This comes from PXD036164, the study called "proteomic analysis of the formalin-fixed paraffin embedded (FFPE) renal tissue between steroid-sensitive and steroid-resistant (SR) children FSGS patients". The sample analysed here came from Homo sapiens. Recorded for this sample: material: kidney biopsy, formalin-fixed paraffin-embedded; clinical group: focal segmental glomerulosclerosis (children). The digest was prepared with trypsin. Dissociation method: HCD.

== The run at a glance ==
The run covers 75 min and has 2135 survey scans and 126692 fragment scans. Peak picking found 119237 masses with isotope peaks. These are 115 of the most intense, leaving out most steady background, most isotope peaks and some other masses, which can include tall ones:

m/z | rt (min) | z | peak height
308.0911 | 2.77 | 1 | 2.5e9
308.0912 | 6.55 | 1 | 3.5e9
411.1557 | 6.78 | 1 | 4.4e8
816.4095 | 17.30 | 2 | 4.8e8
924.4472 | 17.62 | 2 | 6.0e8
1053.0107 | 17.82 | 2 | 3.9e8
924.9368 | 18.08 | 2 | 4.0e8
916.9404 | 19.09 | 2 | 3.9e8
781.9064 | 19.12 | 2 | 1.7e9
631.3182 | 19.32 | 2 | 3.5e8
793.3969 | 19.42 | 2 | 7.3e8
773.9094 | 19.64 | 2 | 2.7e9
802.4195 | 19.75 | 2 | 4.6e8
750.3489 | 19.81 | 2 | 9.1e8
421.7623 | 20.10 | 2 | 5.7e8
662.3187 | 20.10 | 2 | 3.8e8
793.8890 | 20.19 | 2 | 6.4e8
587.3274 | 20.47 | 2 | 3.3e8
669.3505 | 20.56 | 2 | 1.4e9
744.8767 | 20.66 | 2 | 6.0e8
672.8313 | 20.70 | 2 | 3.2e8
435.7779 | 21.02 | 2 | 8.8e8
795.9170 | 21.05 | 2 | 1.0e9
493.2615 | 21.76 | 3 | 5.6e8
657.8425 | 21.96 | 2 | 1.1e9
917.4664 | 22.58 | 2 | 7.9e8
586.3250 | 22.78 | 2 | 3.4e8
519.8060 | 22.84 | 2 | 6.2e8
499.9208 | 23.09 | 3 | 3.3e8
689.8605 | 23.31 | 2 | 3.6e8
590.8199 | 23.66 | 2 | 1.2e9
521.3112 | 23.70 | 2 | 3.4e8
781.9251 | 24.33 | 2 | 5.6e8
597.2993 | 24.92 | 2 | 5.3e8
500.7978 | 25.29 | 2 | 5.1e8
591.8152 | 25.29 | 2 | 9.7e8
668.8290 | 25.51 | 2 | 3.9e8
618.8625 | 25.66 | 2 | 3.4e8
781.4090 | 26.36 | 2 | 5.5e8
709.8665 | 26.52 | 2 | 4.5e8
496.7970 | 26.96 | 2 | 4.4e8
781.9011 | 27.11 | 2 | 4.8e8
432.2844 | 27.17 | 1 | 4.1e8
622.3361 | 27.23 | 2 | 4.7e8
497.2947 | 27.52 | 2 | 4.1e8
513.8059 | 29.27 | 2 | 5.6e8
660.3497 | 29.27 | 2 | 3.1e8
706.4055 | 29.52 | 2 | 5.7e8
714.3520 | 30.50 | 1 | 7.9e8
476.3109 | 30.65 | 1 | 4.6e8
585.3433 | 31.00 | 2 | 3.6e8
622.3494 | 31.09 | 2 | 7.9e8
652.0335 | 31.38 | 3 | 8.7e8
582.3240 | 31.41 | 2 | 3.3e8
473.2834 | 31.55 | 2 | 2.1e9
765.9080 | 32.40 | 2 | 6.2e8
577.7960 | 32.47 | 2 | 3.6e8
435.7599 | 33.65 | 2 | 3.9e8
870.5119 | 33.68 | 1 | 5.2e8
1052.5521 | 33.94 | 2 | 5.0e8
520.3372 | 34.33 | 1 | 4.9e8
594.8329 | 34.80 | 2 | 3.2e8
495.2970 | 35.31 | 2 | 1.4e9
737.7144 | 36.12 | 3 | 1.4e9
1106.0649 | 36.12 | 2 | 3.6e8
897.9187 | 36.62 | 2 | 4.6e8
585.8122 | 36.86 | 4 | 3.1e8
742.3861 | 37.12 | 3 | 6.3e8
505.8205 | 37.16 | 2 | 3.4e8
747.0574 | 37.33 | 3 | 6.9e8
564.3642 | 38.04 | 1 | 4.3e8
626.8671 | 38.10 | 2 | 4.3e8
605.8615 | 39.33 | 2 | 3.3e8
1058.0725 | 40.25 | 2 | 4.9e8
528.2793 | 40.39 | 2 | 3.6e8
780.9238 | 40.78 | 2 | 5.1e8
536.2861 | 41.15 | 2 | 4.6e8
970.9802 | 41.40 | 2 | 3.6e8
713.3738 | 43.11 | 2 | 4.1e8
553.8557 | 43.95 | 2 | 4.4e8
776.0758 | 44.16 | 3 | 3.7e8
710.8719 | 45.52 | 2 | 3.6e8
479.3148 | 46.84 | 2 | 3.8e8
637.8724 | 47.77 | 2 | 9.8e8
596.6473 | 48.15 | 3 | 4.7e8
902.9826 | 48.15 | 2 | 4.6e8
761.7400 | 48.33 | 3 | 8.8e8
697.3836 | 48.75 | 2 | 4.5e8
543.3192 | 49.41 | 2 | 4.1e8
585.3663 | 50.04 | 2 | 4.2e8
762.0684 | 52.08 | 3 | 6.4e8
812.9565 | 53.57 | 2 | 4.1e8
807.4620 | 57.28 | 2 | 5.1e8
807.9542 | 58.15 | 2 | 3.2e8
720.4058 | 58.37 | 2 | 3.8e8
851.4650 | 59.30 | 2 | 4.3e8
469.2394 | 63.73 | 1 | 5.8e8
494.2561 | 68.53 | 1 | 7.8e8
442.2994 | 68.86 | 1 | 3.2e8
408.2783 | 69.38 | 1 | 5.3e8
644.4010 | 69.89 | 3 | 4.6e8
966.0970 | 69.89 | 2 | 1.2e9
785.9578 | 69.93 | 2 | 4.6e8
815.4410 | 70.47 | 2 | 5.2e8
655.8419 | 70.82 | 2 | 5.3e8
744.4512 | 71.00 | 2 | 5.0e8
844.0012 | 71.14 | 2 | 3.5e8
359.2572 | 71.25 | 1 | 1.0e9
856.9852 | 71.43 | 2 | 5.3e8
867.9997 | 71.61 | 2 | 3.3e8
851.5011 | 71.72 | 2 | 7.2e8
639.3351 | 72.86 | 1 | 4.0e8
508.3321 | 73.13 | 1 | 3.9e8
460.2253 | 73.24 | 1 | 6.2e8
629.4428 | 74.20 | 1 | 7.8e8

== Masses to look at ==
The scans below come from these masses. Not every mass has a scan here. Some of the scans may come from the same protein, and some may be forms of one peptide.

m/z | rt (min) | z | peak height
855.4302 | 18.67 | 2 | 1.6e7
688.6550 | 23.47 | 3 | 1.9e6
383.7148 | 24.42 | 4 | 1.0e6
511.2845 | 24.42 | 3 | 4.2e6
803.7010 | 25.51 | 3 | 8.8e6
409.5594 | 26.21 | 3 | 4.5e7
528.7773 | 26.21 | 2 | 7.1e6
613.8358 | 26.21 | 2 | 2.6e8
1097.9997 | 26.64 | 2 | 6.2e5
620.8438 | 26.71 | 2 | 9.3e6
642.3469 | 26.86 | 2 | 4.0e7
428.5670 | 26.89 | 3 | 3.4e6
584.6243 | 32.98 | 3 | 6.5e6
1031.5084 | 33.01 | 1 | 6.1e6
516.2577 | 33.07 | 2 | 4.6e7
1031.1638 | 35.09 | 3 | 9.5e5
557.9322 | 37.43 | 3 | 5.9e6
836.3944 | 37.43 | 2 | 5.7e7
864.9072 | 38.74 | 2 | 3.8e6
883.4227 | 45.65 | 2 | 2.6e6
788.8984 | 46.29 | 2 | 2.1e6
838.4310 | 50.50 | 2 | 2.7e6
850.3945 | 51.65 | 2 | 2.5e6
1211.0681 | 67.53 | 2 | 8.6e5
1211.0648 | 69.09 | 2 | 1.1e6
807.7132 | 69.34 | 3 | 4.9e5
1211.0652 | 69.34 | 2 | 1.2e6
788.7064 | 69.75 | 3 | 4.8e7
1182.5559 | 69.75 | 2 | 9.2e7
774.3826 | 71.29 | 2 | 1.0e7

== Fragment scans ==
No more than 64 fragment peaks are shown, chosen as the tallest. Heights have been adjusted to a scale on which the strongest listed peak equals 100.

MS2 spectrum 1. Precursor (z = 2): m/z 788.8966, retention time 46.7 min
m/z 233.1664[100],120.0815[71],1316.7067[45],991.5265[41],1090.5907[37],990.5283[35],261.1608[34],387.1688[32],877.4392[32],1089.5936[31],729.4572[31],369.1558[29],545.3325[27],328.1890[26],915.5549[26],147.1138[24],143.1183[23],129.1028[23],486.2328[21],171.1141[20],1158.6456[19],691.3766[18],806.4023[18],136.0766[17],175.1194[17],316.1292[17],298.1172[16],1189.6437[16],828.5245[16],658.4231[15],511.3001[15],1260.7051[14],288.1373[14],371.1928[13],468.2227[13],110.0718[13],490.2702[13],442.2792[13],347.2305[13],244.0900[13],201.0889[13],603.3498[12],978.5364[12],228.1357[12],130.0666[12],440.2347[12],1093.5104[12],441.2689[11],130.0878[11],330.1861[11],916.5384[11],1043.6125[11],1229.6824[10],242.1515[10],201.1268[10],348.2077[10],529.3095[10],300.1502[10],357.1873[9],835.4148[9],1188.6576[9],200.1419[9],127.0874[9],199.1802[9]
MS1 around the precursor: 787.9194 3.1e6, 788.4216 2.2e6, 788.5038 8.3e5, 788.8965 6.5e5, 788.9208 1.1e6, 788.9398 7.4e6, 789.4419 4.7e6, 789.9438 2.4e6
Ion assignments: 147.1138: y1, 835.4148: y6, 1093.5104: y8, 171.1141: b2, 242.1515: b3, 371.1928: b4, 129.1028: y1-H2O, 130.0878: y1-NH3, 143.1183: a2
What it could be: {"AVAEIEEM[+57.0215]C[+57.0215]NILK": "35%", "another sequence or form": "65%"}

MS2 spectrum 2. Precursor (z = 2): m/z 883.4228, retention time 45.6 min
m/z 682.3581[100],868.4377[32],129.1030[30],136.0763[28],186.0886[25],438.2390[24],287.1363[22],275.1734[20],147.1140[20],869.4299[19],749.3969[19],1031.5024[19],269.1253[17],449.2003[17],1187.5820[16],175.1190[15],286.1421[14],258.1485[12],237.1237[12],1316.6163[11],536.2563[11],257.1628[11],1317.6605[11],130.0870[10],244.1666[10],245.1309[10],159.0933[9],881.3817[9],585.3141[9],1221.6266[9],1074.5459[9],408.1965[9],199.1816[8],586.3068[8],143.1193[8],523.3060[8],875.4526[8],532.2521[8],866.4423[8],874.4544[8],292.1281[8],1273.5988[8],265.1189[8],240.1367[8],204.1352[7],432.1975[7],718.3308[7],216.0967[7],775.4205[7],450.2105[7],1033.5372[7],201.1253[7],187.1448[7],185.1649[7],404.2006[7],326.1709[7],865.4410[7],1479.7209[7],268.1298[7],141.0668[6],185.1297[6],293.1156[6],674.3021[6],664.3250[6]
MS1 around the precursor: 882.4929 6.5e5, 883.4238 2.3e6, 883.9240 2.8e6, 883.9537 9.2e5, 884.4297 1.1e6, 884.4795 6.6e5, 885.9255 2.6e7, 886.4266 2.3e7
Ion assignments: 147.1140: y1, 275.1734: y2, 438.2390: y3, 585.3141: y4, 682.3581: y5, 868.4377: y6, 1031.5024: y7, 1187.5820: y8, 1479.7209: y10, 186.0886: b2, 287.1363: b3, 129.1030: y1-H2O, 130.0870: y1-NH3, 257.1628: y2-H2O, 258.1485: y2-NH3, 269.1253: b3-H2O, 432.1975: b4-H2O, 881.3817: b7-NH3, 237.1237: internal-TY-CO, 245.1309: internal-PF, 265.1189: internal-TY, 268.1298: internal-EK[+27.9949]-H2O, 286.1421: internal-EK[+27.9949], 292.1281: internal-YQ, 293.1156: internal-YE, 408.1965: internal-PFY, 536.2563: internal-PFYQ, 136.0763: Y immonium, 159.0933: W immonium
What it could be: {"ANTYEK[+27.9949]YWPFYQK": "90%"}

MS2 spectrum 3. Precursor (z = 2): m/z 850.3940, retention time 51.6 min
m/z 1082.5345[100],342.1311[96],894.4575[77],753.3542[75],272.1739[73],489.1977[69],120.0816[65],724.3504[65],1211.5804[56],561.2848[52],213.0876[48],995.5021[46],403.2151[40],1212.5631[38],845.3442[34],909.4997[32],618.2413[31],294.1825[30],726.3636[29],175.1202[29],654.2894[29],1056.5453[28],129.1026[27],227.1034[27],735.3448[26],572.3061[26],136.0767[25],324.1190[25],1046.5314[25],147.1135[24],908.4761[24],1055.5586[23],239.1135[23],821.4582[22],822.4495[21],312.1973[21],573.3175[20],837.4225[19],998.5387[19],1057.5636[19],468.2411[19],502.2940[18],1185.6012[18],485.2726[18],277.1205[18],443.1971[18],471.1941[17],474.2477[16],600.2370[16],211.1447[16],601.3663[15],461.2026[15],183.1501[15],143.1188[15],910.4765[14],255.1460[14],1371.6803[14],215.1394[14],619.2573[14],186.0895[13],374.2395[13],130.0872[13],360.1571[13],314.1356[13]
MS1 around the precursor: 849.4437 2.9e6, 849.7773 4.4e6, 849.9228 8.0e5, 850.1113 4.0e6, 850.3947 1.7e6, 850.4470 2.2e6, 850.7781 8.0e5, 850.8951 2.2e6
Ion assignments: 175.1202: y1, 272.1739: y2, 403.2151: y3, 474.2477: y4, 561.2848: y5, 724.3504: y6, 837.4225: y7, 894.4575: y8, 995.5021: y9, 1082.5345: y10, 1211.5804: y11, 227.1034: b2, 342.1311: b3, 489.1977: b4, 618.2413: b5, 255.1460: y2-NH3, 324.1190: b3-H2O, 471.1941: b4-H2O, 600.2370: b5-H2O, 845.3442: b8-H2O, 314.1356: a3, 461.2026: a4, 213.0876: internal-PD, 277.1205: internal-FE, 360.1571: internal-PDF, 120.0816: F immonium, 136.0767: Y immonium
What it could be: {"[+27.9949]-TPDFESTGLYSAMPR": "80%", "another sequence or form": "20%"}

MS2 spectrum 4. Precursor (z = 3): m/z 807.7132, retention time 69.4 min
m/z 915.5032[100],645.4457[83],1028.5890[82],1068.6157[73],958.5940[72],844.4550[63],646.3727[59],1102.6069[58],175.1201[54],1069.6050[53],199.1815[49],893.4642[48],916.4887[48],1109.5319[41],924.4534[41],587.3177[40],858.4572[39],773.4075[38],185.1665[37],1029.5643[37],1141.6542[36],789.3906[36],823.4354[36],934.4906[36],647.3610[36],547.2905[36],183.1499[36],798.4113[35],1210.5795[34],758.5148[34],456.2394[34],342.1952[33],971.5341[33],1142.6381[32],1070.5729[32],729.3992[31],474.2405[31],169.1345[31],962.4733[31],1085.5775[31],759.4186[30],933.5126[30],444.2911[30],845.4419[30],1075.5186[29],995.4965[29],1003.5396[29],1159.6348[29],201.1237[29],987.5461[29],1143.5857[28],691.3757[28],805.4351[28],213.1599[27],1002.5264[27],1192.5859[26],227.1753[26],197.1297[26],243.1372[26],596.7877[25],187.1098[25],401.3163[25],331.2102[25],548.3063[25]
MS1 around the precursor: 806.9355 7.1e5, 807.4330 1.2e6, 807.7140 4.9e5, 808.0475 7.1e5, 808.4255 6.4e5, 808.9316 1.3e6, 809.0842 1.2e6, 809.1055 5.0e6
Ion assignments: 175.1201: y1, 331.2102: y3, 444.2911: y4, 858.4572: y7, 971.5341: y8, 1068.6157: y9
What it could be: {"DC[+57.0215]PVSSYNEWDPLE[+57.0215]EVIVGR": "20%", "DC[+57.0215]PVSSYNEWDPLEE[+57.0215]VIVGR": "20%", "another sequence or form": "60%"}
The site of the modification is ambiguous.

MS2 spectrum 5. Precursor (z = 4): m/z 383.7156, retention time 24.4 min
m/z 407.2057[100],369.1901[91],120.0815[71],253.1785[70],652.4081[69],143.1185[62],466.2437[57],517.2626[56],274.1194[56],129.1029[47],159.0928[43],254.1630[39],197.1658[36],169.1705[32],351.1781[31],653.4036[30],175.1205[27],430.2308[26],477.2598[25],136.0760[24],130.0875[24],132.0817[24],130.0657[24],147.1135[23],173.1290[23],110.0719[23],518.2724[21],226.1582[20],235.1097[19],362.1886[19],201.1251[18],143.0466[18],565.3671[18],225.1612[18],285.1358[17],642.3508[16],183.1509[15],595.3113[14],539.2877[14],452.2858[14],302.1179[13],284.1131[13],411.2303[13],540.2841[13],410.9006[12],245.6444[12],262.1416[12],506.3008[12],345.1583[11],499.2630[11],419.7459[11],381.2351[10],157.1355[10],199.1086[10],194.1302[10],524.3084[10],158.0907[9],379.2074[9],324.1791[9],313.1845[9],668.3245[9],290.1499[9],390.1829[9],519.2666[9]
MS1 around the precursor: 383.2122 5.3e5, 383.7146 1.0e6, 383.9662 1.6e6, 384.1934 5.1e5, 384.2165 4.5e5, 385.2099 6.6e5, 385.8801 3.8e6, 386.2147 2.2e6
Ion assignments: 147.1135: y1, 452.2858: y3, 565.3671: y4, 652.4081: y5, 419.7459: y6++, 477.2598: y7++, 254.1630: b2, 369.1901: b3, 466.2437: b4, 129.1029: y1-H2O, 130.0875: y1-NH3, 411.2303: y6-NH3++, 351.1781: b3-H2O, 379.2074: prec-H2O++++, 506.3008: internal-SLK[+14.0157]Y, 136.0760: Y immonium, 159.0928: W immonium
What it could be: {"RPDPIDWSLK[+14.0157]YK": "85%", "another sequence or form": "15%"}

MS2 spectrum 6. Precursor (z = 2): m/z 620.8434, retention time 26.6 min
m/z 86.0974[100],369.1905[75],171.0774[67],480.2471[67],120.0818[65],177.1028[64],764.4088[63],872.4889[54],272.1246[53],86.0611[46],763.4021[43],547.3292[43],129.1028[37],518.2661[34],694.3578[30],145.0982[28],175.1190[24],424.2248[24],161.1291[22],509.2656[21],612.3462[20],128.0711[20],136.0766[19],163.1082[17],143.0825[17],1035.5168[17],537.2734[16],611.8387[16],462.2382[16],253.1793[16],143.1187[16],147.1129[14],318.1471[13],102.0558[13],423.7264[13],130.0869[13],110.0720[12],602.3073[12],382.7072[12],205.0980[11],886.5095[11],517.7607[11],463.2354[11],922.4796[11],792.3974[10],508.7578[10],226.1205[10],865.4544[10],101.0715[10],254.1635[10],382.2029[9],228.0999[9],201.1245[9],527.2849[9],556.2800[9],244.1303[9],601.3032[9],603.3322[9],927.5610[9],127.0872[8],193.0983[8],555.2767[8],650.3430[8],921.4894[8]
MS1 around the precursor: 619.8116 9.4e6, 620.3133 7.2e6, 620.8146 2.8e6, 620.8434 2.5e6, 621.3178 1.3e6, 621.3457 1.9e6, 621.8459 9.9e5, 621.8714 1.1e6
Ion assignments: no assignments
What it could be: unassigned

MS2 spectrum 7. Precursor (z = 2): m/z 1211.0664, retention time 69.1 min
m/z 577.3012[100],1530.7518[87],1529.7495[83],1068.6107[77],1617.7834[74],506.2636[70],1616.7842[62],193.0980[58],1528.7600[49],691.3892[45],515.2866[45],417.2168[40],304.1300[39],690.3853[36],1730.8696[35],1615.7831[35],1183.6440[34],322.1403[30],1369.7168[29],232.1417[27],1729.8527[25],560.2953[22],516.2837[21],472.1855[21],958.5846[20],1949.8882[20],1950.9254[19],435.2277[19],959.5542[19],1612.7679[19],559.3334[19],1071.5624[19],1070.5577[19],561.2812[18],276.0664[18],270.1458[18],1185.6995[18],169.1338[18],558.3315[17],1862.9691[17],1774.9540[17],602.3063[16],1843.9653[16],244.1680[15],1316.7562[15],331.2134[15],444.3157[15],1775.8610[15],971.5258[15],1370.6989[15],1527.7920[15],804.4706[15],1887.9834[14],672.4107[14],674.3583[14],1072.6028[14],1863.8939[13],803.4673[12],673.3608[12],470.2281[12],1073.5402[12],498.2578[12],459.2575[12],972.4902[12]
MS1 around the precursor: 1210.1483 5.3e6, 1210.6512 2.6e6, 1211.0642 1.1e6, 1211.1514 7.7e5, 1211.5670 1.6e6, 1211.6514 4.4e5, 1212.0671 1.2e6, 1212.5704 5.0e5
Ion assignments: 232.1417: y2, 331.2134: y3, 672.4107: y6, 1068.6107: y9, 1183.6440: y10, 1369.7168: y11, 1612.7679: y13, 1775.8610: y14, 1949.8882: y16, 1073.5402: y18++, 276.0664: b2, 472.1855: b4
What it could be: {"DC[+57.0215]PVSSYNEWDPLE[+57.0215]EVIVGR": "70%", "another sequence or form": "30%"}

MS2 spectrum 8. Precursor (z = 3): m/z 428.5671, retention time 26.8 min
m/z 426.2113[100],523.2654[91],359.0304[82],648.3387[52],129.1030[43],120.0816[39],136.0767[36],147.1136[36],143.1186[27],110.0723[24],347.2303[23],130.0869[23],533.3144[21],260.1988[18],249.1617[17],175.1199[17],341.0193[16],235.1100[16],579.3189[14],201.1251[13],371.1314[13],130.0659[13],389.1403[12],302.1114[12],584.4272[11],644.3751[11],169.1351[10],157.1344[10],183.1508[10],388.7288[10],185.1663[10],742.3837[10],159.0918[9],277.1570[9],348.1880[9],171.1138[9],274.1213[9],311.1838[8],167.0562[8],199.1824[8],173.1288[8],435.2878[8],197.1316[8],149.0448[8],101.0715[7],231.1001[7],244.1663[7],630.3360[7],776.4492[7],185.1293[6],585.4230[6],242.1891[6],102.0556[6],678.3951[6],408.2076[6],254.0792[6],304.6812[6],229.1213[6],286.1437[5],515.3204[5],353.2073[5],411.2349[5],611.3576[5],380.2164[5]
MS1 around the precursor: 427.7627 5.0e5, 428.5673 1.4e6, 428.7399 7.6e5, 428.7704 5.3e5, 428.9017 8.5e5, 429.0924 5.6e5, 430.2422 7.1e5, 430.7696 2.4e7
Ion assignments: 147.1136: y1, 260.1988: y2, 347.2303: y3, 533.3144: y4, 648.3387: y5, 311.1838: b2, 426.2113: b3, 523.2654: b4, 129.1030: y1-H2O, 130.0869: y1-NH3, 242.1891: y2-H2O, 159.0918: W immonium
What it could be: {"[+57.0215]-RPDPIDWSLK": "70%", "another sequence or form": "30%"}

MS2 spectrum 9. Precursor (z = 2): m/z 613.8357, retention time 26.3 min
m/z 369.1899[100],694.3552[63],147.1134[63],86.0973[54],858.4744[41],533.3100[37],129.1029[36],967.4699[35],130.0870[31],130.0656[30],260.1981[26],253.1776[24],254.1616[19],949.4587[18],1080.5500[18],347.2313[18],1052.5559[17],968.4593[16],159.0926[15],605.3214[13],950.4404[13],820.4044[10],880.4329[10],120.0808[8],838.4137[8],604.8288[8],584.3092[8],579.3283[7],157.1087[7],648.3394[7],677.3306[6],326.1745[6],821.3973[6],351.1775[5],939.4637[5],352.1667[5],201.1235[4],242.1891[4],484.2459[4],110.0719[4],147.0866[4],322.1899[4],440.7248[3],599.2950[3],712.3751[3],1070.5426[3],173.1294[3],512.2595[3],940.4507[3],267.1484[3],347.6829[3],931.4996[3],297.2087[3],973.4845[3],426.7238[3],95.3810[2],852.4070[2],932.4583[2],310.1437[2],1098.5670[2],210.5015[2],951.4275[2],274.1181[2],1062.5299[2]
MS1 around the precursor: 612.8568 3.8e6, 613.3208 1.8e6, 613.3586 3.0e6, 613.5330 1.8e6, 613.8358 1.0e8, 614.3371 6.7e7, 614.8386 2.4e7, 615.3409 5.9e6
Compared with scan 5, the neutral mass is about 305.18 Da lighter. The peaks in common include that scan's b2, b3 and y1. Shifted by that mass: that scan's y4 to 260.1981 (y2 here), y5 to 347.2313 (y3 here).
Ion assignments: 147.1134: y1, 260.1981: y2, 347.2313: y3, 533.3100: y4, 648.3394: y5, 858.4744: y7, 1070.5426: y9, 254.1616: b2, 369.1899: b3, 579.3283: b5, 694.3552: b6, 347.6829: b6++, 880.4329: b7, 440.7248: b7++, 967.4699: b8, 1080.5500: b9, 129.1029: y1-H2O, 130.0870: y1-NH3, 242.1891: y2-H2O, 1052.5559: y9-H2O, 351.1775: b3-H2O, 352.1667: b3-NH3, 677.3306: b6-NH3, 949.4587: b8-H2O, 950.4404: b8-NH3, 1062.5299: b9-H2O, 604.8288: prec-H2O++, 605.3214: prec-NH3++, 173.1294: internal-SL-CO, 201.1235: internal-SL, 274.1181: internal-WS, 310.1437: internal-PDP, 326.1745: internal-DPI, 86.0973: L/I immonium, 159.0926: W immonium
What it could be: {"RPDPIDWSLK": "99%"}

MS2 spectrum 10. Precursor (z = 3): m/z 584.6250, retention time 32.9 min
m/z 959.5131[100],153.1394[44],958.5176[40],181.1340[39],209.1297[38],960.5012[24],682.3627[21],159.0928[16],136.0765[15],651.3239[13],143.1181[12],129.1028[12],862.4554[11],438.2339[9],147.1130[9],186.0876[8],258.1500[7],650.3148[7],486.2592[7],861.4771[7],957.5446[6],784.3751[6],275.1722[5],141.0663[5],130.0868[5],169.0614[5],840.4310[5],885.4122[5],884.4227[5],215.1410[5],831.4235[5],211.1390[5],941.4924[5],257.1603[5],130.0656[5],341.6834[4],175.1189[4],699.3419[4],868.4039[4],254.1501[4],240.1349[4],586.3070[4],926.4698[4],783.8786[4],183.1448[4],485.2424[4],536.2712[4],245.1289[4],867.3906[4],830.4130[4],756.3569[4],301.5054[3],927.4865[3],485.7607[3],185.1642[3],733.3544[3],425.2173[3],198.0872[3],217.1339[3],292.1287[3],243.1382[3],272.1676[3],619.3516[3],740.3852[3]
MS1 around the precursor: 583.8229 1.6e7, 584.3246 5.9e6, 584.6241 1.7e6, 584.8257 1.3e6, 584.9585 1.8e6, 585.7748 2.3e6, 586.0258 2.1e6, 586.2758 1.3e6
Relative to scan 2, the neutral mass is about 13.98 Da lighter. Recurring here: that scan's b2, y1, y2, y3 and y5.
Ion assignments: 147.1130: y1, 275.1722: y2, 438.2339: y3, 682.3627: y5, 341.6834: y5++, 733.3544: y10++, 783.8786: y11++, 186.0876: b2, 884.4227: b7, 129.1028: y1-H2O, 130.0868: y1-NH3, 257.1603: y2-H2O, 258.1500: y2-NH3, 169.0614: b2-NH3, 867.3906: b7-NH3, 136.0765: Y immonium, 159.0928: W immonium, 784.3751: y11++ M+1
What it could be: {"ANTYEK[+14.0157]YWPFYQK": "65%", "ANTYE[+14.0157]KYWPFYQK": "25%"}
The site of the modification is ambiguous.

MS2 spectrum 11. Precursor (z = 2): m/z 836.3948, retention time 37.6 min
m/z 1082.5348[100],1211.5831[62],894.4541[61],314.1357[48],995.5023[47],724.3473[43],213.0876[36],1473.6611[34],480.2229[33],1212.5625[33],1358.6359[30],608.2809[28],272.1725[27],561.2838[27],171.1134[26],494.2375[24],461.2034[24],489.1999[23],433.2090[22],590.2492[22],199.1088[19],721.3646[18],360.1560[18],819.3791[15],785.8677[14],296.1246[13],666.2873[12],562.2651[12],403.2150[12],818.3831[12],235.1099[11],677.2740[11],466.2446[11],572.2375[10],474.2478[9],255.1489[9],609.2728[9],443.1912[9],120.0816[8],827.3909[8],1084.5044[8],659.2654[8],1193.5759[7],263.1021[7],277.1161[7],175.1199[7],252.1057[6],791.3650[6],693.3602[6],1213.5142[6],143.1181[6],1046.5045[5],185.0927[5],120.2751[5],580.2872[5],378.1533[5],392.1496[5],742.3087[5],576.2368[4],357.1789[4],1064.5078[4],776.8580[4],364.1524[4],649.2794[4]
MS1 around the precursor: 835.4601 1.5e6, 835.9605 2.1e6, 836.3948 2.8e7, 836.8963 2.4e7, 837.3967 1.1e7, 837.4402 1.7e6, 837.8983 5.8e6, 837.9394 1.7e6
Ion assignments: 175.1199: y1, 272.1725: y2, 403.2150: y3, 474.2478: y4, 561.2838: y5, 724.3473: y6, 894.4541: y8, 995.5023: y9, 1082.5348: y10, 1211.5831: y11, 1358.6359: y12, 1473.6611: y13, 785.8677: y14++, 199.1088: b2, 314.1357: b3, 461.2034: b4, 590.2492: b5, 677.2740: b6, 255.1489: y2-NH3, 1193.5759: y11-H2O, 776.8580: y14-H2O++, 296.1246: b3-H2O, 443.1912: b4-H2O, 572.2375: b5-H2O, 659.2654: b6-H2O, 171.1134: a2, 433.2090: a4, 827.3909: prec-H2O++, 185.0927: internal-PD-CO, 213.0876: internal-PD, 235.1099: internal-DF-CO, 263.1021: internal-DF, 360.1560: internal-PDF, 364.1524: internal-FES, 392.1496: internal-DFE, 489.1999: internal-PDFE, 576.2368: internal-PDFES, 120.0816: F immonium
What it could be: {"TPDFESTGLYSAMPR": "99%"}

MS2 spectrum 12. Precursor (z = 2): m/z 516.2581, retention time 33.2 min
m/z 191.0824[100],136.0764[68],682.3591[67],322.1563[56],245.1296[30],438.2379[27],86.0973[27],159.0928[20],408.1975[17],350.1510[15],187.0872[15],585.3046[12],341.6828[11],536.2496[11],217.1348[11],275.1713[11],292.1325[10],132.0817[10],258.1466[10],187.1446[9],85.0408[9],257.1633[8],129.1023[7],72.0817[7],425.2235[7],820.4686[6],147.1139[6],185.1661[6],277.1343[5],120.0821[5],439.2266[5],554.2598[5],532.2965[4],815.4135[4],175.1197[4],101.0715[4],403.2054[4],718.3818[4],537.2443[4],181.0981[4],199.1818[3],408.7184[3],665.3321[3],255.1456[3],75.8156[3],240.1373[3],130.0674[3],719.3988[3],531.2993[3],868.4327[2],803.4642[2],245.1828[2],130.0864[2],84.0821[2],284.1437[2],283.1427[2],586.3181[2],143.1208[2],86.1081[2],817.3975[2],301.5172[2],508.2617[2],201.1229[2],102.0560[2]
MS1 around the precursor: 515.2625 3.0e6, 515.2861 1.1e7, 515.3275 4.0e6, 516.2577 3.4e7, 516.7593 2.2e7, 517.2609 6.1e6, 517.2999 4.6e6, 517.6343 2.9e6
Relative to scan 2, the neutral mass is about 734.33 Da lighter. Shared peaks include that scan's y1, y2, y3, y4, y5 and y6.
Ion assignments: 147.1139: y1, 275.1713: y2, 438.2379: y3, 585.3046: y4, 682.3591: y5, 341.6828: y5++, 868.4327: y6, 350.1510: b2, 129.1023: y1-H2O, 130.0864: y1-NH3, 257.1633: y2-H2O, 258.1466: y2-NH3, 665.3321: y5-NH3, 322.1563: a2, 217.1348: internal-PF-CO, 245.1296: internal-PF, 292.1325: internal-YQ, 536.2496: internal-PFYQ, 84.0821: K-NH3 immonium, 101.0715: Q immonium, 120.0821: F immonium, 136.0764: Y immonium, 159.0928: W immonium
What it could be: {"YWPFYQK": "99%"}

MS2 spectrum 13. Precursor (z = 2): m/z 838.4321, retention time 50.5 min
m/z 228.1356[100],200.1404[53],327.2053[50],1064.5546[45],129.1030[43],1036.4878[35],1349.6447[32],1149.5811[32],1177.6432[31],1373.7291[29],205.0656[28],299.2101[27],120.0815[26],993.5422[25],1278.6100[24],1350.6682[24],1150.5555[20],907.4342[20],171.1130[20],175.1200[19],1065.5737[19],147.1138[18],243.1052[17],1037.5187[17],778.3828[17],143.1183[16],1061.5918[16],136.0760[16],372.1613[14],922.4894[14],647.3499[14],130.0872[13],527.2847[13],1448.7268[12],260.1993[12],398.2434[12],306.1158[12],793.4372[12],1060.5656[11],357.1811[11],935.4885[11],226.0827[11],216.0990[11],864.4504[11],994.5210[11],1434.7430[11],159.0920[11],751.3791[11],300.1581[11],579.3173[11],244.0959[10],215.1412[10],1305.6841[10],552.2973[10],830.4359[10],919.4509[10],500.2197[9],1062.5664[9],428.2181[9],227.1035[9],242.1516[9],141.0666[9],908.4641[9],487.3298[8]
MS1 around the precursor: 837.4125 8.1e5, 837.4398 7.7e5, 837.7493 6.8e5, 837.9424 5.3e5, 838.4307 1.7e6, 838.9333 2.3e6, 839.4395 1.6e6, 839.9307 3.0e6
Ion assignments: 147.1138: y1, 260.1993: y2, 487.3298: y4, 647.3499: y5, 778.3828: y6, 907.4342: y7, 1036.4878: y8, 1149.5811: y9, 1278.6100: y10, 1349.6447: y11, 1448.7268: y12, 228.1356: b2, 327.2053: b3, 398.2434: b4, 527.2847: b5, 130.0872: y1-NH3, 751.3791: y13-H2O++, 129.1030: a1, 200.1404: a2, 299.2101: a3, 143.1183: internal-AV-CO, 171.1130: internal-AV, 242.1516: internal-AVA, 300.1581: internal-VAE
What it could be: {"K[+27.9949]AVAEIEEMC[+57.0215]NILK": "90%"}

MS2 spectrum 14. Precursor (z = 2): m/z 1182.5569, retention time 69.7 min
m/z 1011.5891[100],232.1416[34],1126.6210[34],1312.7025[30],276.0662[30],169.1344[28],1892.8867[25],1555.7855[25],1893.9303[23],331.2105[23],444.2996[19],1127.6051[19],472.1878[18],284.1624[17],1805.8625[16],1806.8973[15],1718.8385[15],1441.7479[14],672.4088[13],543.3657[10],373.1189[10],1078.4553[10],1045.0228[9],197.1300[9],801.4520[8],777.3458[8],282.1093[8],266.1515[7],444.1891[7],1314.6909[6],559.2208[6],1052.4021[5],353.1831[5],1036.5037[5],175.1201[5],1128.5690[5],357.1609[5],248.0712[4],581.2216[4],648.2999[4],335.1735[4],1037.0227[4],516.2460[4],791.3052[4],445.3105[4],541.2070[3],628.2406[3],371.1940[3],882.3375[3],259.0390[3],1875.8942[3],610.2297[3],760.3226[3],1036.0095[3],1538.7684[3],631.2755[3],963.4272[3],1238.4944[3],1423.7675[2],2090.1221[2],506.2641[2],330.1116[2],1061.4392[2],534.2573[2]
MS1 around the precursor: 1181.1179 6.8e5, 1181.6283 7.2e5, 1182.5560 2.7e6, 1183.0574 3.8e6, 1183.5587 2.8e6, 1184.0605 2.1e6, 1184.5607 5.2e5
Ion assignments: 175.1201: y1, 232.1416: y2, 331.2105: y3, 444.2996: y4, 543.3657: y5, 672.4088: y6, 801.4520: y7, 1011.5891: y9, 1126.6210: y10, 1312.7025: y11, 1441.7479: y12, 1555.7855: y13, 1718.8385: y14, 1805.8625: y15, 1045.0228: y18++, 276.0662: b2, 373.1189: b3, 472.1878: b4, 559.2208: b5, 1052.4021: b9, 1238.4944: b10, 1538.7684: y13-NH3, 1875.8942: y16-NH3, 1036.0095: y18-H2O++, 1036.5037: y18-NH3++, 541.2070: b5-H2O, 628.2406: b6-H2O, 791.3052: b7-H2O, 248.0712: a2, 169.1344: internal-PV-CO, 197.1300: internal-PV, 266.1515: internal-PVS-H2O, 284.1624: internal-PVS, 357.1609: internal-C[+57.0215]PV, 371.1940: internal-PVSS, 534.2573: internal-PVSSY, 648.2999: internal-PVSSYN
What it could be: {"DC[+57.0215]PVSSYNEWDPLEEVIVGR": "99%"}

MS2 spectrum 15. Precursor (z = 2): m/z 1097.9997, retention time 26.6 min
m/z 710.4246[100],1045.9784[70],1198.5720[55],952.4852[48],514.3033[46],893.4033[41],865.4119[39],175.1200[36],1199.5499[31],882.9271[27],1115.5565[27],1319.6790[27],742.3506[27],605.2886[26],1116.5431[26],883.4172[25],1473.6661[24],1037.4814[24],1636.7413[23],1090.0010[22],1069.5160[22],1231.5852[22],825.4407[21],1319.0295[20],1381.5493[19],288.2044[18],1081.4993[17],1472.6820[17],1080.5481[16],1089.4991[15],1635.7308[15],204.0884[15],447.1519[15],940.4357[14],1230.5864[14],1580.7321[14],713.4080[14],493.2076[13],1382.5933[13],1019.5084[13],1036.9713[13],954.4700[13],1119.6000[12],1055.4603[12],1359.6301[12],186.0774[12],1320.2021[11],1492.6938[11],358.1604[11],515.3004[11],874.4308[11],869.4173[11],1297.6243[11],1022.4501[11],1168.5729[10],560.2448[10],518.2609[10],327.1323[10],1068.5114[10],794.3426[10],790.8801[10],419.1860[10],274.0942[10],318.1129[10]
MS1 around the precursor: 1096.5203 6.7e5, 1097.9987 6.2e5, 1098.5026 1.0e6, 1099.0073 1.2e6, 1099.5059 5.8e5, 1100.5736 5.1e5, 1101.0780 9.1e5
Ion assignments: 175.1200: y1, 419.1860: y3, 518.2609: y4, 605.2886: y5, 742.3506: y6, 952.4852: y8, 1115.5565: y9, 1230.5864: y10, 1472.6820: y12, 1635.7308: y13, 318.1129: b3, 447.1519: b4, 560.2448: b5, 1636.7413: y13 M+1
What it could be: {"MADELYNQDYPIHSVEDR": "99%"}

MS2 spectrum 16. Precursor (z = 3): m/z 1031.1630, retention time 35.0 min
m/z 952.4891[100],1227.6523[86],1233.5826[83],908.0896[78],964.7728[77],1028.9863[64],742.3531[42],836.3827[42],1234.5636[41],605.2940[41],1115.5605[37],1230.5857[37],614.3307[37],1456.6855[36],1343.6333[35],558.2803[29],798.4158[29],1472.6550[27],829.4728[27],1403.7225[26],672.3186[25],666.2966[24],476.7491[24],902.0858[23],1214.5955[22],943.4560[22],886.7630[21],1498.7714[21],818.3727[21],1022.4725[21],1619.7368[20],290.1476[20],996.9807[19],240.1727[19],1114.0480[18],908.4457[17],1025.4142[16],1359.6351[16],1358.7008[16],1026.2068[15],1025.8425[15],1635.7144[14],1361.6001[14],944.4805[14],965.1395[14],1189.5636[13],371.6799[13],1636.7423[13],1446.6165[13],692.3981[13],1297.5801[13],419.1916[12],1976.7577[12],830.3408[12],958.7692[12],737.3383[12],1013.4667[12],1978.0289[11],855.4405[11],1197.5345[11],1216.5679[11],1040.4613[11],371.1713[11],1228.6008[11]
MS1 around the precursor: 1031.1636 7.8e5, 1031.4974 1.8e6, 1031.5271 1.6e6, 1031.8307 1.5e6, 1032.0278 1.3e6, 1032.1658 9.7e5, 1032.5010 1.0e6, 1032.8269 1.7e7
Ion assignments: 290.1476: y2, 419.1916: y3, 605.2940: y5, 742.3531: y6, 371.6799: y6++, 855.4405: y7, 952.4891: y8, 476.7491: y8++, 1115.5605: y9, 558.2803: y9++, 1230.5857: y10, 818.3727: y13++, 1214.5955: b11, 1343.6333: b12, 672.3186: b12++, 371.1713: b3-H2O
What it could be: {"WTTAPK[+14.0157]PTMADELYNQDYPIHSVEDR": "25%", "WTTAPKPTMAD[+14.0157]ELYNQDYPIHSVEDR": "10%", "another sequence or form": "65%"}
The site of the modification is ambiguous.

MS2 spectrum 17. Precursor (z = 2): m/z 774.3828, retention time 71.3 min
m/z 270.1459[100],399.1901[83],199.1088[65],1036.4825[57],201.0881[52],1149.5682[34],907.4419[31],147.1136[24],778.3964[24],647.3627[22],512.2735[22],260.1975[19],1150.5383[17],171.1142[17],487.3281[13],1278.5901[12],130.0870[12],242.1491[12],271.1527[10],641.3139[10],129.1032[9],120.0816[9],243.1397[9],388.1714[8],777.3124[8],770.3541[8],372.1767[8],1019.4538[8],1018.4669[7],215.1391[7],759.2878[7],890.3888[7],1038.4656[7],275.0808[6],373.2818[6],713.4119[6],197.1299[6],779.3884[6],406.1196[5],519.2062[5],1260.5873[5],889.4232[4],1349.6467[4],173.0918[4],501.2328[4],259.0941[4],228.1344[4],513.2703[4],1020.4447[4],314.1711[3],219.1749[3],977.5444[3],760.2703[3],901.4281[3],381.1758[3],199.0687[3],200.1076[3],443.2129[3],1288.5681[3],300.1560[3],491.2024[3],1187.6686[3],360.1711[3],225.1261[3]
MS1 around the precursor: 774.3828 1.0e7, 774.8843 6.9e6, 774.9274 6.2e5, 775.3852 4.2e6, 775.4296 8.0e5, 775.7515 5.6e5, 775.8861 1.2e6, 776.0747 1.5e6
Relative to scan 13, this peptide measures about 128.10 Da lighter. Shared peaks include scan 13's y2, y4, y5, y6, y7, y8, y9 and y11. Shifted by that mass: that scan's b3 to 199.1088 (b2 here), b4 to 270.1459 (b3 here), b5 to 399.1901 (b4 here).
Ion assignments: 147.1136: y1, 260.1975: y2, 373.2818: y3, 487.3281: y4, 647.3627: y5, 778.3964: y6, 907.4419: y7, 1036.4825: y8, 1149.5682: y9, 1349.6467: y11, 199.1088: b2, 270.1459: b3, 399.1901: b4, 512.2735: b5, 641.3139: b6, 770.3541: b7, 1288.5681: b11, 129.1032: y1-H2O, 130.0870: y1-NH3, 889.4232: y7-H2O, 1018.4669: y8-H2O, 1019.4538: y8-NH3, 1260.5873: y10-H2O, 381.1758: b4-H2O, 171.1142: a2, 242.1491: a3, 173.0918: internal-AE-CO, 201.0881: internal-AE, 228.1344: internal-NI, 259.0941: internal-EE, 275.0808: internal-C[+57.0215]N, 300.1560: internal-VAE, 314.1711: internal-AEI, 372.1767: internal-EIE, 406.1196: internal-MC[+57.0215]N, 443.2129: internal-AEIE, 519.2062: internal-MC[+57.0215]NI
What it could be: {"[+27.9949]-AVAEIEEMC[+57.0215]NILK": "90%"}

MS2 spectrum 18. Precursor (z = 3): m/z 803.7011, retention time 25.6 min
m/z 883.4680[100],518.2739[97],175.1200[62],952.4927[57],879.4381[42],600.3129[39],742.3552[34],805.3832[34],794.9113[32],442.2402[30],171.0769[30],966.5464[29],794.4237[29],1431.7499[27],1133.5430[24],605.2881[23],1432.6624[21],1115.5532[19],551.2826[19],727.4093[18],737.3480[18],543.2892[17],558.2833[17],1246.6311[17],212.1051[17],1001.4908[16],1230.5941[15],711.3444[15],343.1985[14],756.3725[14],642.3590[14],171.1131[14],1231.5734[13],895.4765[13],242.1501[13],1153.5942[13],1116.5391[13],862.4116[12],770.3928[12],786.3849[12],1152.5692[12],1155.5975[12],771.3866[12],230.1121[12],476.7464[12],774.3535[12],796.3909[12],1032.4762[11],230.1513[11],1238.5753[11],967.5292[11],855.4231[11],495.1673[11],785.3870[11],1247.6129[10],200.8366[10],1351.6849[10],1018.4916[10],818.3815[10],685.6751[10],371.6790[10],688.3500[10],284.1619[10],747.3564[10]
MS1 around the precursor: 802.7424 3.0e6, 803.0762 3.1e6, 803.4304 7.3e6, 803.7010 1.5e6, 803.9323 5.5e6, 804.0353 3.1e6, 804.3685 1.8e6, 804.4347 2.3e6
Relative to scan 15, the neutral mass is about 214.10 Da heavier. The peaks in common include that scan's y1, y5, y6, y8, y9 and y10. Shifted by that mass: scan 15's b5 to 774.3535 (b7 here).
Ion assignments: 175.1200: y1, 605.2881: y5, 742.3552: y6, 371.6790: y6++, 855.4231: y7, 952.4927: y8, 476.7464: y8++, 1115.5532: y9, 558.2833: y9++, 1230.5941: y10, 818.3815: y13++, 1032.4762: y17++, 774.3535: b7, 171.1131: a2
What it could be: {"PTM[+15.9949]ADELYNQDYPIHSVEDR": "75%", "P[+15.9949]TMADELYNQDYPIHSVEDR": "15%"}
The site of the modification is ambiguous.

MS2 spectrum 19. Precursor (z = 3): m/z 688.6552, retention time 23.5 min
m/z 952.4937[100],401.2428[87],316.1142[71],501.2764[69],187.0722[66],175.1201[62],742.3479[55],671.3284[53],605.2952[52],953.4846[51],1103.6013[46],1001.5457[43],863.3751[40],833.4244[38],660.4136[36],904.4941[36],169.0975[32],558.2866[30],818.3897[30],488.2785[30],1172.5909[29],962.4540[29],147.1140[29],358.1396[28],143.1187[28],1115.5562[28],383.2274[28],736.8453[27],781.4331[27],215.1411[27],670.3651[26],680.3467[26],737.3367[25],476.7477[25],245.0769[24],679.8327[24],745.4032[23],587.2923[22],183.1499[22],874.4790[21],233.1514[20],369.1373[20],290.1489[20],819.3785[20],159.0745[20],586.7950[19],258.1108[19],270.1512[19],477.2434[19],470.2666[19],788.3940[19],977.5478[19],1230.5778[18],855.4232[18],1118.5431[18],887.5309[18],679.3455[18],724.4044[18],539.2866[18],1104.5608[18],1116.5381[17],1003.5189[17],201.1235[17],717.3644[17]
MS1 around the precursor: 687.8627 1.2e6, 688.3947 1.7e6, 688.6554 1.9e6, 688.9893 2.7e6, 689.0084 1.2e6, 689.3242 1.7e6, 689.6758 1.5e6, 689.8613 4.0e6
Against scan 15, the neutral mass is about 131.04 Da lighter. Shared peaks include scan 15's y1, y5, y6, y8, y9 and y10. Moved by the same mass: scan 15's b3 to 187.0722 (b2 here), b4 to 316.1142 (b3 here).
Ion assignments: 175.1201: y1, 290.1489: y2, 605.2952: y5, 742.3479: y6, 855.4232: y7, 952.4937: y8, 476.7477: y8++, 1115.5562: y9, 558.2866: y9++, 1230.5778: y10, 679.8327: y11++, 736.8453: y12++, 818.3897: y13++, 187.0722: b2, 316.1142: b3, 587.2923: y5-H2O, 159.0745: a2, 358.1396: internal-NQD
What it could be: {"ADELYNQDYPIHSVEDR": "99%"}

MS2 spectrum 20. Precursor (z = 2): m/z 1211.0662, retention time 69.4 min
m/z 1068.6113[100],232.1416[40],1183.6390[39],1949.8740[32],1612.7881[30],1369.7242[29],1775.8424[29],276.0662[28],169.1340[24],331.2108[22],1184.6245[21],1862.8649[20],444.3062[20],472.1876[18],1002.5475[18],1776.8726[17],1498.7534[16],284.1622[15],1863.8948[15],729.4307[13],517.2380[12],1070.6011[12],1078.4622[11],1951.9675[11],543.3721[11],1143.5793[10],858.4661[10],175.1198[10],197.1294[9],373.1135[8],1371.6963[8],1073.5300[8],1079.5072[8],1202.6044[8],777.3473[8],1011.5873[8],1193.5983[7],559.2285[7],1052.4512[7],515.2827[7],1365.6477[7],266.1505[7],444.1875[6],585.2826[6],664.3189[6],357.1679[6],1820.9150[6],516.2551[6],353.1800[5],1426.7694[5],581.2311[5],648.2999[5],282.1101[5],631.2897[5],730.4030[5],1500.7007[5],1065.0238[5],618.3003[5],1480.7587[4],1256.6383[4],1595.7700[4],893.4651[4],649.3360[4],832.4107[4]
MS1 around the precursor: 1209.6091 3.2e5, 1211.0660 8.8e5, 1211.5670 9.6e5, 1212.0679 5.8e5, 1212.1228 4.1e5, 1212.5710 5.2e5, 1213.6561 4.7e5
Against scan 14, this peptide measures about 57.02 Da heavier. The peaks in common include scan 14's b2, b3, b4, b5, y1, y2, y3 and y5. Shifted by that mass: that scan's y6 to 729.4307, y7 to 858.4661, y9 to 1068.6113, y10 to 1183.6390, y11 to 1369.7242.
Ion assignments: 175.1198: y1, 232.1416: y2, 331.2108: y3, 543.3721: y5, 729.4307: y6, 858.4661: y7, 1068.6113: y9, 1183.6390: y10, 1369.7242: y11, 1498.7534: y12, 1612.7881: y13, 1775.8424: y14, 1862.8649: y15, 1073.5300: y18++, 276.0662: b2, 373.1135: b3, 472.1876: b4, 559.2285: b5, 1480.7587: y12-H2O, 1595.7700: y13-NH3, 1065.0238: y18-NH3++, 169.1340: internal-PV-CO, 197.1294: internal-PV, 266.1505: internal-PVS-H2O, 284.1622: internal-PVS, 648.2999: internal-PVSSYN
What it could be: {"DC[+57.0215]PVSSYNEWDPLEE[+57.0215]VIVGR": "90%"}

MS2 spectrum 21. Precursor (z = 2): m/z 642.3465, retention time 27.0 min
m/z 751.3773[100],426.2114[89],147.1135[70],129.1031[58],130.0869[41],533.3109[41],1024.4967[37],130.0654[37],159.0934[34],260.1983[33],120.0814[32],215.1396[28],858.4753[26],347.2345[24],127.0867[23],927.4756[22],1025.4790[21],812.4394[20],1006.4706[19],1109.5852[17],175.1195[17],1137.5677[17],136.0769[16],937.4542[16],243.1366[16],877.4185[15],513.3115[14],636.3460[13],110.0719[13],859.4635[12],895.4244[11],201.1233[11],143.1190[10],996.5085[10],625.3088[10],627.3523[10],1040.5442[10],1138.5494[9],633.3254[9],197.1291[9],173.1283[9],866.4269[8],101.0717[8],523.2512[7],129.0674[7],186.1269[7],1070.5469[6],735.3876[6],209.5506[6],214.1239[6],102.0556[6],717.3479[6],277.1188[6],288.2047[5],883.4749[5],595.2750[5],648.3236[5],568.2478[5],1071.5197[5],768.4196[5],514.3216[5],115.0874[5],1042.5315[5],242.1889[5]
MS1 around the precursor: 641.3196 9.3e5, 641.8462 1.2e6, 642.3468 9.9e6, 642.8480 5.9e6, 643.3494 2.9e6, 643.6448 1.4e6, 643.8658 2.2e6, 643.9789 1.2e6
Against scan 9, the neutral mass is about 57.02 Da heavier. Recurring here: scan 9's y1, y2, y3, y4, y7 and y9. Shifted by that mass: that scan's b3 to 426.2114, b5 to 636.3460, b6 to 751.3773, b7 to 937.4542, b8 to 1024.4967.
Ion assignments: 147.1135: y1, 260.1983: y2, 347.2345: y3, 533.3109: y4, 858.4753: y7, 1070.5469: y9, 426.2114: b3, 636.3460: b5, 751.3773: b6, 937.4542: b7, 1024.4967: b8, 1137.5677: b9, 129.1031: y1-H2O, 130.0869: y1-NH3, 242.1889: y2-H2O, 1006.4706: b8-H2O, 1109.5852: a9, 173.1283: internal-SL-CO, 201.1233: internal-SL, 159.0934: W immonium
What it could be: {"[+57.0215]-RPDPIDWSLK": "80%", "another sequence or form": "20%"}

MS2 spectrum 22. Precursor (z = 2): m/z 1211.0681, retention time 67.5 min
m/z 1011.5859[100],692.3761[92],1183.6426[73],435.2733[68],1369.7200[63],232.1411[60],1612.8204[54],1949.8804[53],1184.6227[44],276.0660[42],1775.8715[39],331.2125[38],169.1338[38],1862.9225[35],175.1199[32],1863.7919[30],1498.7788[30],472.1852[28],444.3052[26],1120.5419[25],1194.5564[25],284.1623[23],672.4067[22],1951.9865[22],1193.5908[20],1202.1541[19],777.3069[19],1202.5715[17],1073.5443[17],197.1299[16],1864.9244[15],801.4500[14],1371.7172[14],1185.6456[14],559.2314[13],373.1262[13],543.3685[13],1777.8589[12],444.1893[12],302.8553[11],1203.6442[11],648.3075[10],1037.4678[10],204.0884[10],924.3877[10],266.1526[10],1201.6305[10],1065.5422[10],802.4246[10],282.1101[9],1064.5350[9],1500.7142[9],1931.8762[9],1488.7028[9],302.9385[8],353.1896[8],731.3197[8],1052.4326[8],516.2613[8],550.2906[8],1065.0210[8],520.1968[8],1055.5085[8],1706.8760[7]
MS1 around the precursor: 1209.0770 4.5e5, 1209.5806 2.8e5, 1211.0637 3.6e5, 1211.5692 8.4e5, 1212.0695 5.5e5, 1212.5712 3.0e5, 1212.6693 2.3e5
Same precursor as scan 20, but 2 min earlier. A modification may sit on another residue here, which would move the fragments between the two sites. Shared peaks include scan 20's y3, y5, y10, y11, y12, y13, y14 and y18++.
Ion assignments: 175.1199: y1, 232.1411: y2, 331.2125: y3, 543.3685: y5, 672.4067: y6, 801.4500: y7, 1011.5859: y9, 1183.6426: y10, 1369.7200: y11, 1498.7788: y12, 1612.8204: y13, 1775.8715: y14, 1862.9225: y15, 1073.5443: y18++, 276.0660: b2, 373.1262: b3, 472.1852: b4, 559.2314: b5, 1064.5350: y18-H2O++, 1065.0210: y18-NH3++, 1202.5715: prec-NH3++, 169.1338: internal-PV-CO, 197.1299: internal-PV, 266.1526: internal-PVS-H2O, 284.1623: internal-PVS, 648.3075: internal-PVSSYN
What it could be: {"DC[+57.0215]PVSSYNEWD[+57.0215]PLEEVIVGR": "90%"}

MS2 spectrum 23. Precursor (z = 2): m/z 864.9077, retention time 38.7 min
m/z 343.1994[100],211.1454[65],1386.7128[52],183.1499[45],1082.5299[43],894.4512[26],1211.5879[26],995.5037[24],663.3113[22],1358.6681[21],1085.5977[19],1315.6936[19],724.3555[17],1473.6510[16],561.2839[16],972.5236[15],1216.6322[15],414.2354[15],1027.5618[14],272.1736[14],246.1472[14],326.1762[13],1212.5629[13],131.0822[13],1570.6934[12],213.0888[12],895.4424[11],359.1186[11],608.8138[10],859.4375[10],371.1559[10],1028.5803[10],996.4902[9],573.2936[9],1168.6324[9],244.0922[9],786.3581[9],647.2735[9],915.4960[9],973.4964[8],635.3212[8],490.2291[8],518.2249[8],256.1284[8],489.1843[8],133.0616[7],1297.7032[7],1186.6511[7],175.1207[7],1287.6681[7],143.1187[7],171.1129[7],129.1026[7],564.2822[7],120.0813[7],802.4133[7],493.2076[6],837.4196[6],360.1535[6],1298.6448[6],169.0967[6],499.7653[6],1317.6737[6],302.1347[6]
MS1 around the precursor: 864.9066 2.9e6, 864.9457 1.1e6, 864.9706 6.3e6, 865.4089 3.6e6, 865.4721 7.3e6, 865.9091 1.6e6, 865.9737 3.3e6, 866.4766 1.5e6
Compared with scan 11, this peptide measures about 57.03 Da heavier. The peaks in common include that scan's y2, y5, y6, y8, y9, y10, y11 and y13. Moved by the same mass: that scan's b2 to 256.1284, b3 to 371.1559, b4 to 518.2249, b5 to 647.2735.
Ion assignments: 175.1207: y1, 272.1736: y2, 561.2839: y5, 724.3555: y6, 837.4196: y7, 894.4512: y8, 995.5037: y9, 1082.5299: y10, 1211.5879: y11, 1473.6510: y13, 1570.6934: y14, 256.1284: b2, 371.1559: b3, 518.2249: b4, 647.2735: b5, 131.0822: a1, 490.2291: a4, 360.1535: internal-PDF, 120.0813: F immonium
What it could be: {"[+57.0215]-TPDFESTGLYSAMPR": "80%", "another sequence or form": "20%"}

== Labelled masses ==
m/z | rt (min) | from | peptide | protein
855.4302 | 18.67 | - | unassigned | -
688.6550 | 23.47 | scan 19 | ADELYNQDYPIHSVEDR | GATM
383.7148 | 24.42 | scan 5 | RPDPIDWSLK[+14.0157]YK | GATM
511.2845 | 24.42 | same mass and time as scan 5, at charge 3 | RPDPIDWSLK[+14.0157]YK | GATM
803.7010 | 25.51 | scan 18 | PTM[+15.9949]ADELYNQDYPIHSVEDR (site uncertain) | GATM
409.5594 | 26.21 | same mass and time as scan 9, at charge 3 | RPDPIDWSLK | GATM
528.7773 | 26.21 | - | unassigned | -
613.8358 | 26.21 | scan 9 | RPDPIDWSLK | GATM
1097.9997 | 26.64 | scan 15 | MADELYNQDYPIHSVEDR | GATM
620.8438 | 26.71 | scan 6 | unassigned | -
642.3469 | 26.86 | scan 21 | [+57.0215]-RPDPIDWSLK (uncertain) | GATM, if the peptide is right
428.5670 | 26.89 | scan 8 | [+57.0215]-RPDPIDWSLK (uncertain) | GATM, if the peptide is right
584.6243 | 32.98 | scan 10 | ANTYEK[+14.0157]YWPFYQK (site uncertain) | GATM
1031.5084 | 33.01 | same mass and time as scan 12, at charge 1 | YWPFYQK | GATM
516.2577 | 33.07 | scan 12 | YWPFYQK | GATM
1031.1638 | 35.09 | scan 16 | WTTAPK[+14.0157]PTMADELYNQDYPIHSVEDR (only a guess) | GATM, if the peptide is right
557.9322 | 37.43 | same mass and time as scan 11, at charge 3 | TPDFESTGLYSAMPR | GATM
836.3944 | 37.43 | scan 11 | TPDFESTGLYSAMPR | GATM
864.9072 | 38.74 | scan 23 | [+57.0215]-TPDFESTGLYSAMPR (uncertain) | GATM, if the peptide is right
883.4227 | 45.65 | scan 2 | ANTYEK[+27.9949]YWPFYQK | GATM
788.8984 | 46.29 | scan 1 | AVAEIEEM[+57.0215]C[+57.0215]NILK (only a guess) | GATM, if the peptide is right
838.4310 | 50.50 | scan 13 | K[+27.9949]AVAEIEEMC[+57.0215]NILK | GATM
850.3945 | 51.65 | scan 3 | [+27.9949]-TPDFESTGLYSAMPR (uncertain) | GATM, if the peptide is right
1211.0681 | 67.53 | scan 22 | DC[+57.0215]PVSSYNEWD[+57.0215]PLEEVIVGR | GATM
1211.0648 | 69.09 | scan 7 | DC[+57.0215]PVSSYNEWDPLE[+57.0215]EVIVGR (uncertain) | GATM, if the peptide is right
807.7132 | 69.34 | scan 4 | DC[+57.0215]PVSSYNEWDPLE[+57.0215]EVIVGR (only a guess) | GATM, if the peptide is right
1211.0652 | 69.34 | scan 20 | DC[+57.0215]PVSSYNEWDPLEE[+57.0215]VIVGR | GATM
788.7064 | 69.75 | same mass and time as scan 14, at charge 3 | DC[+57.0215]PVSSYNEWDPLEEVIVGR | GATM
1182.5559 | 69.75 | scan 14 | DC[+57.0215]PVSSYNEWDPLEEVIVGR | GATM
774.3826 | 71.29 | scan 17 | [+27.9949]-AVAEIEEMC[+57.0215]NILK | GATM

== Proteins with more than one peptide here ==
- Scans 2, 5, 9, 10, 11, 12, 13, 14, 15, 17, 18, 19, 20 and 22: 11 peptides of Glycine amidinotransferase, mitochondrial (GATM, P50440). These scans cover residues 63-82, 97-109, 122-135, 143-169 and 216-235 of its 423 residues. Scans 1, 3, 4, 7, 8, 16, 21 and 23 may belong here too.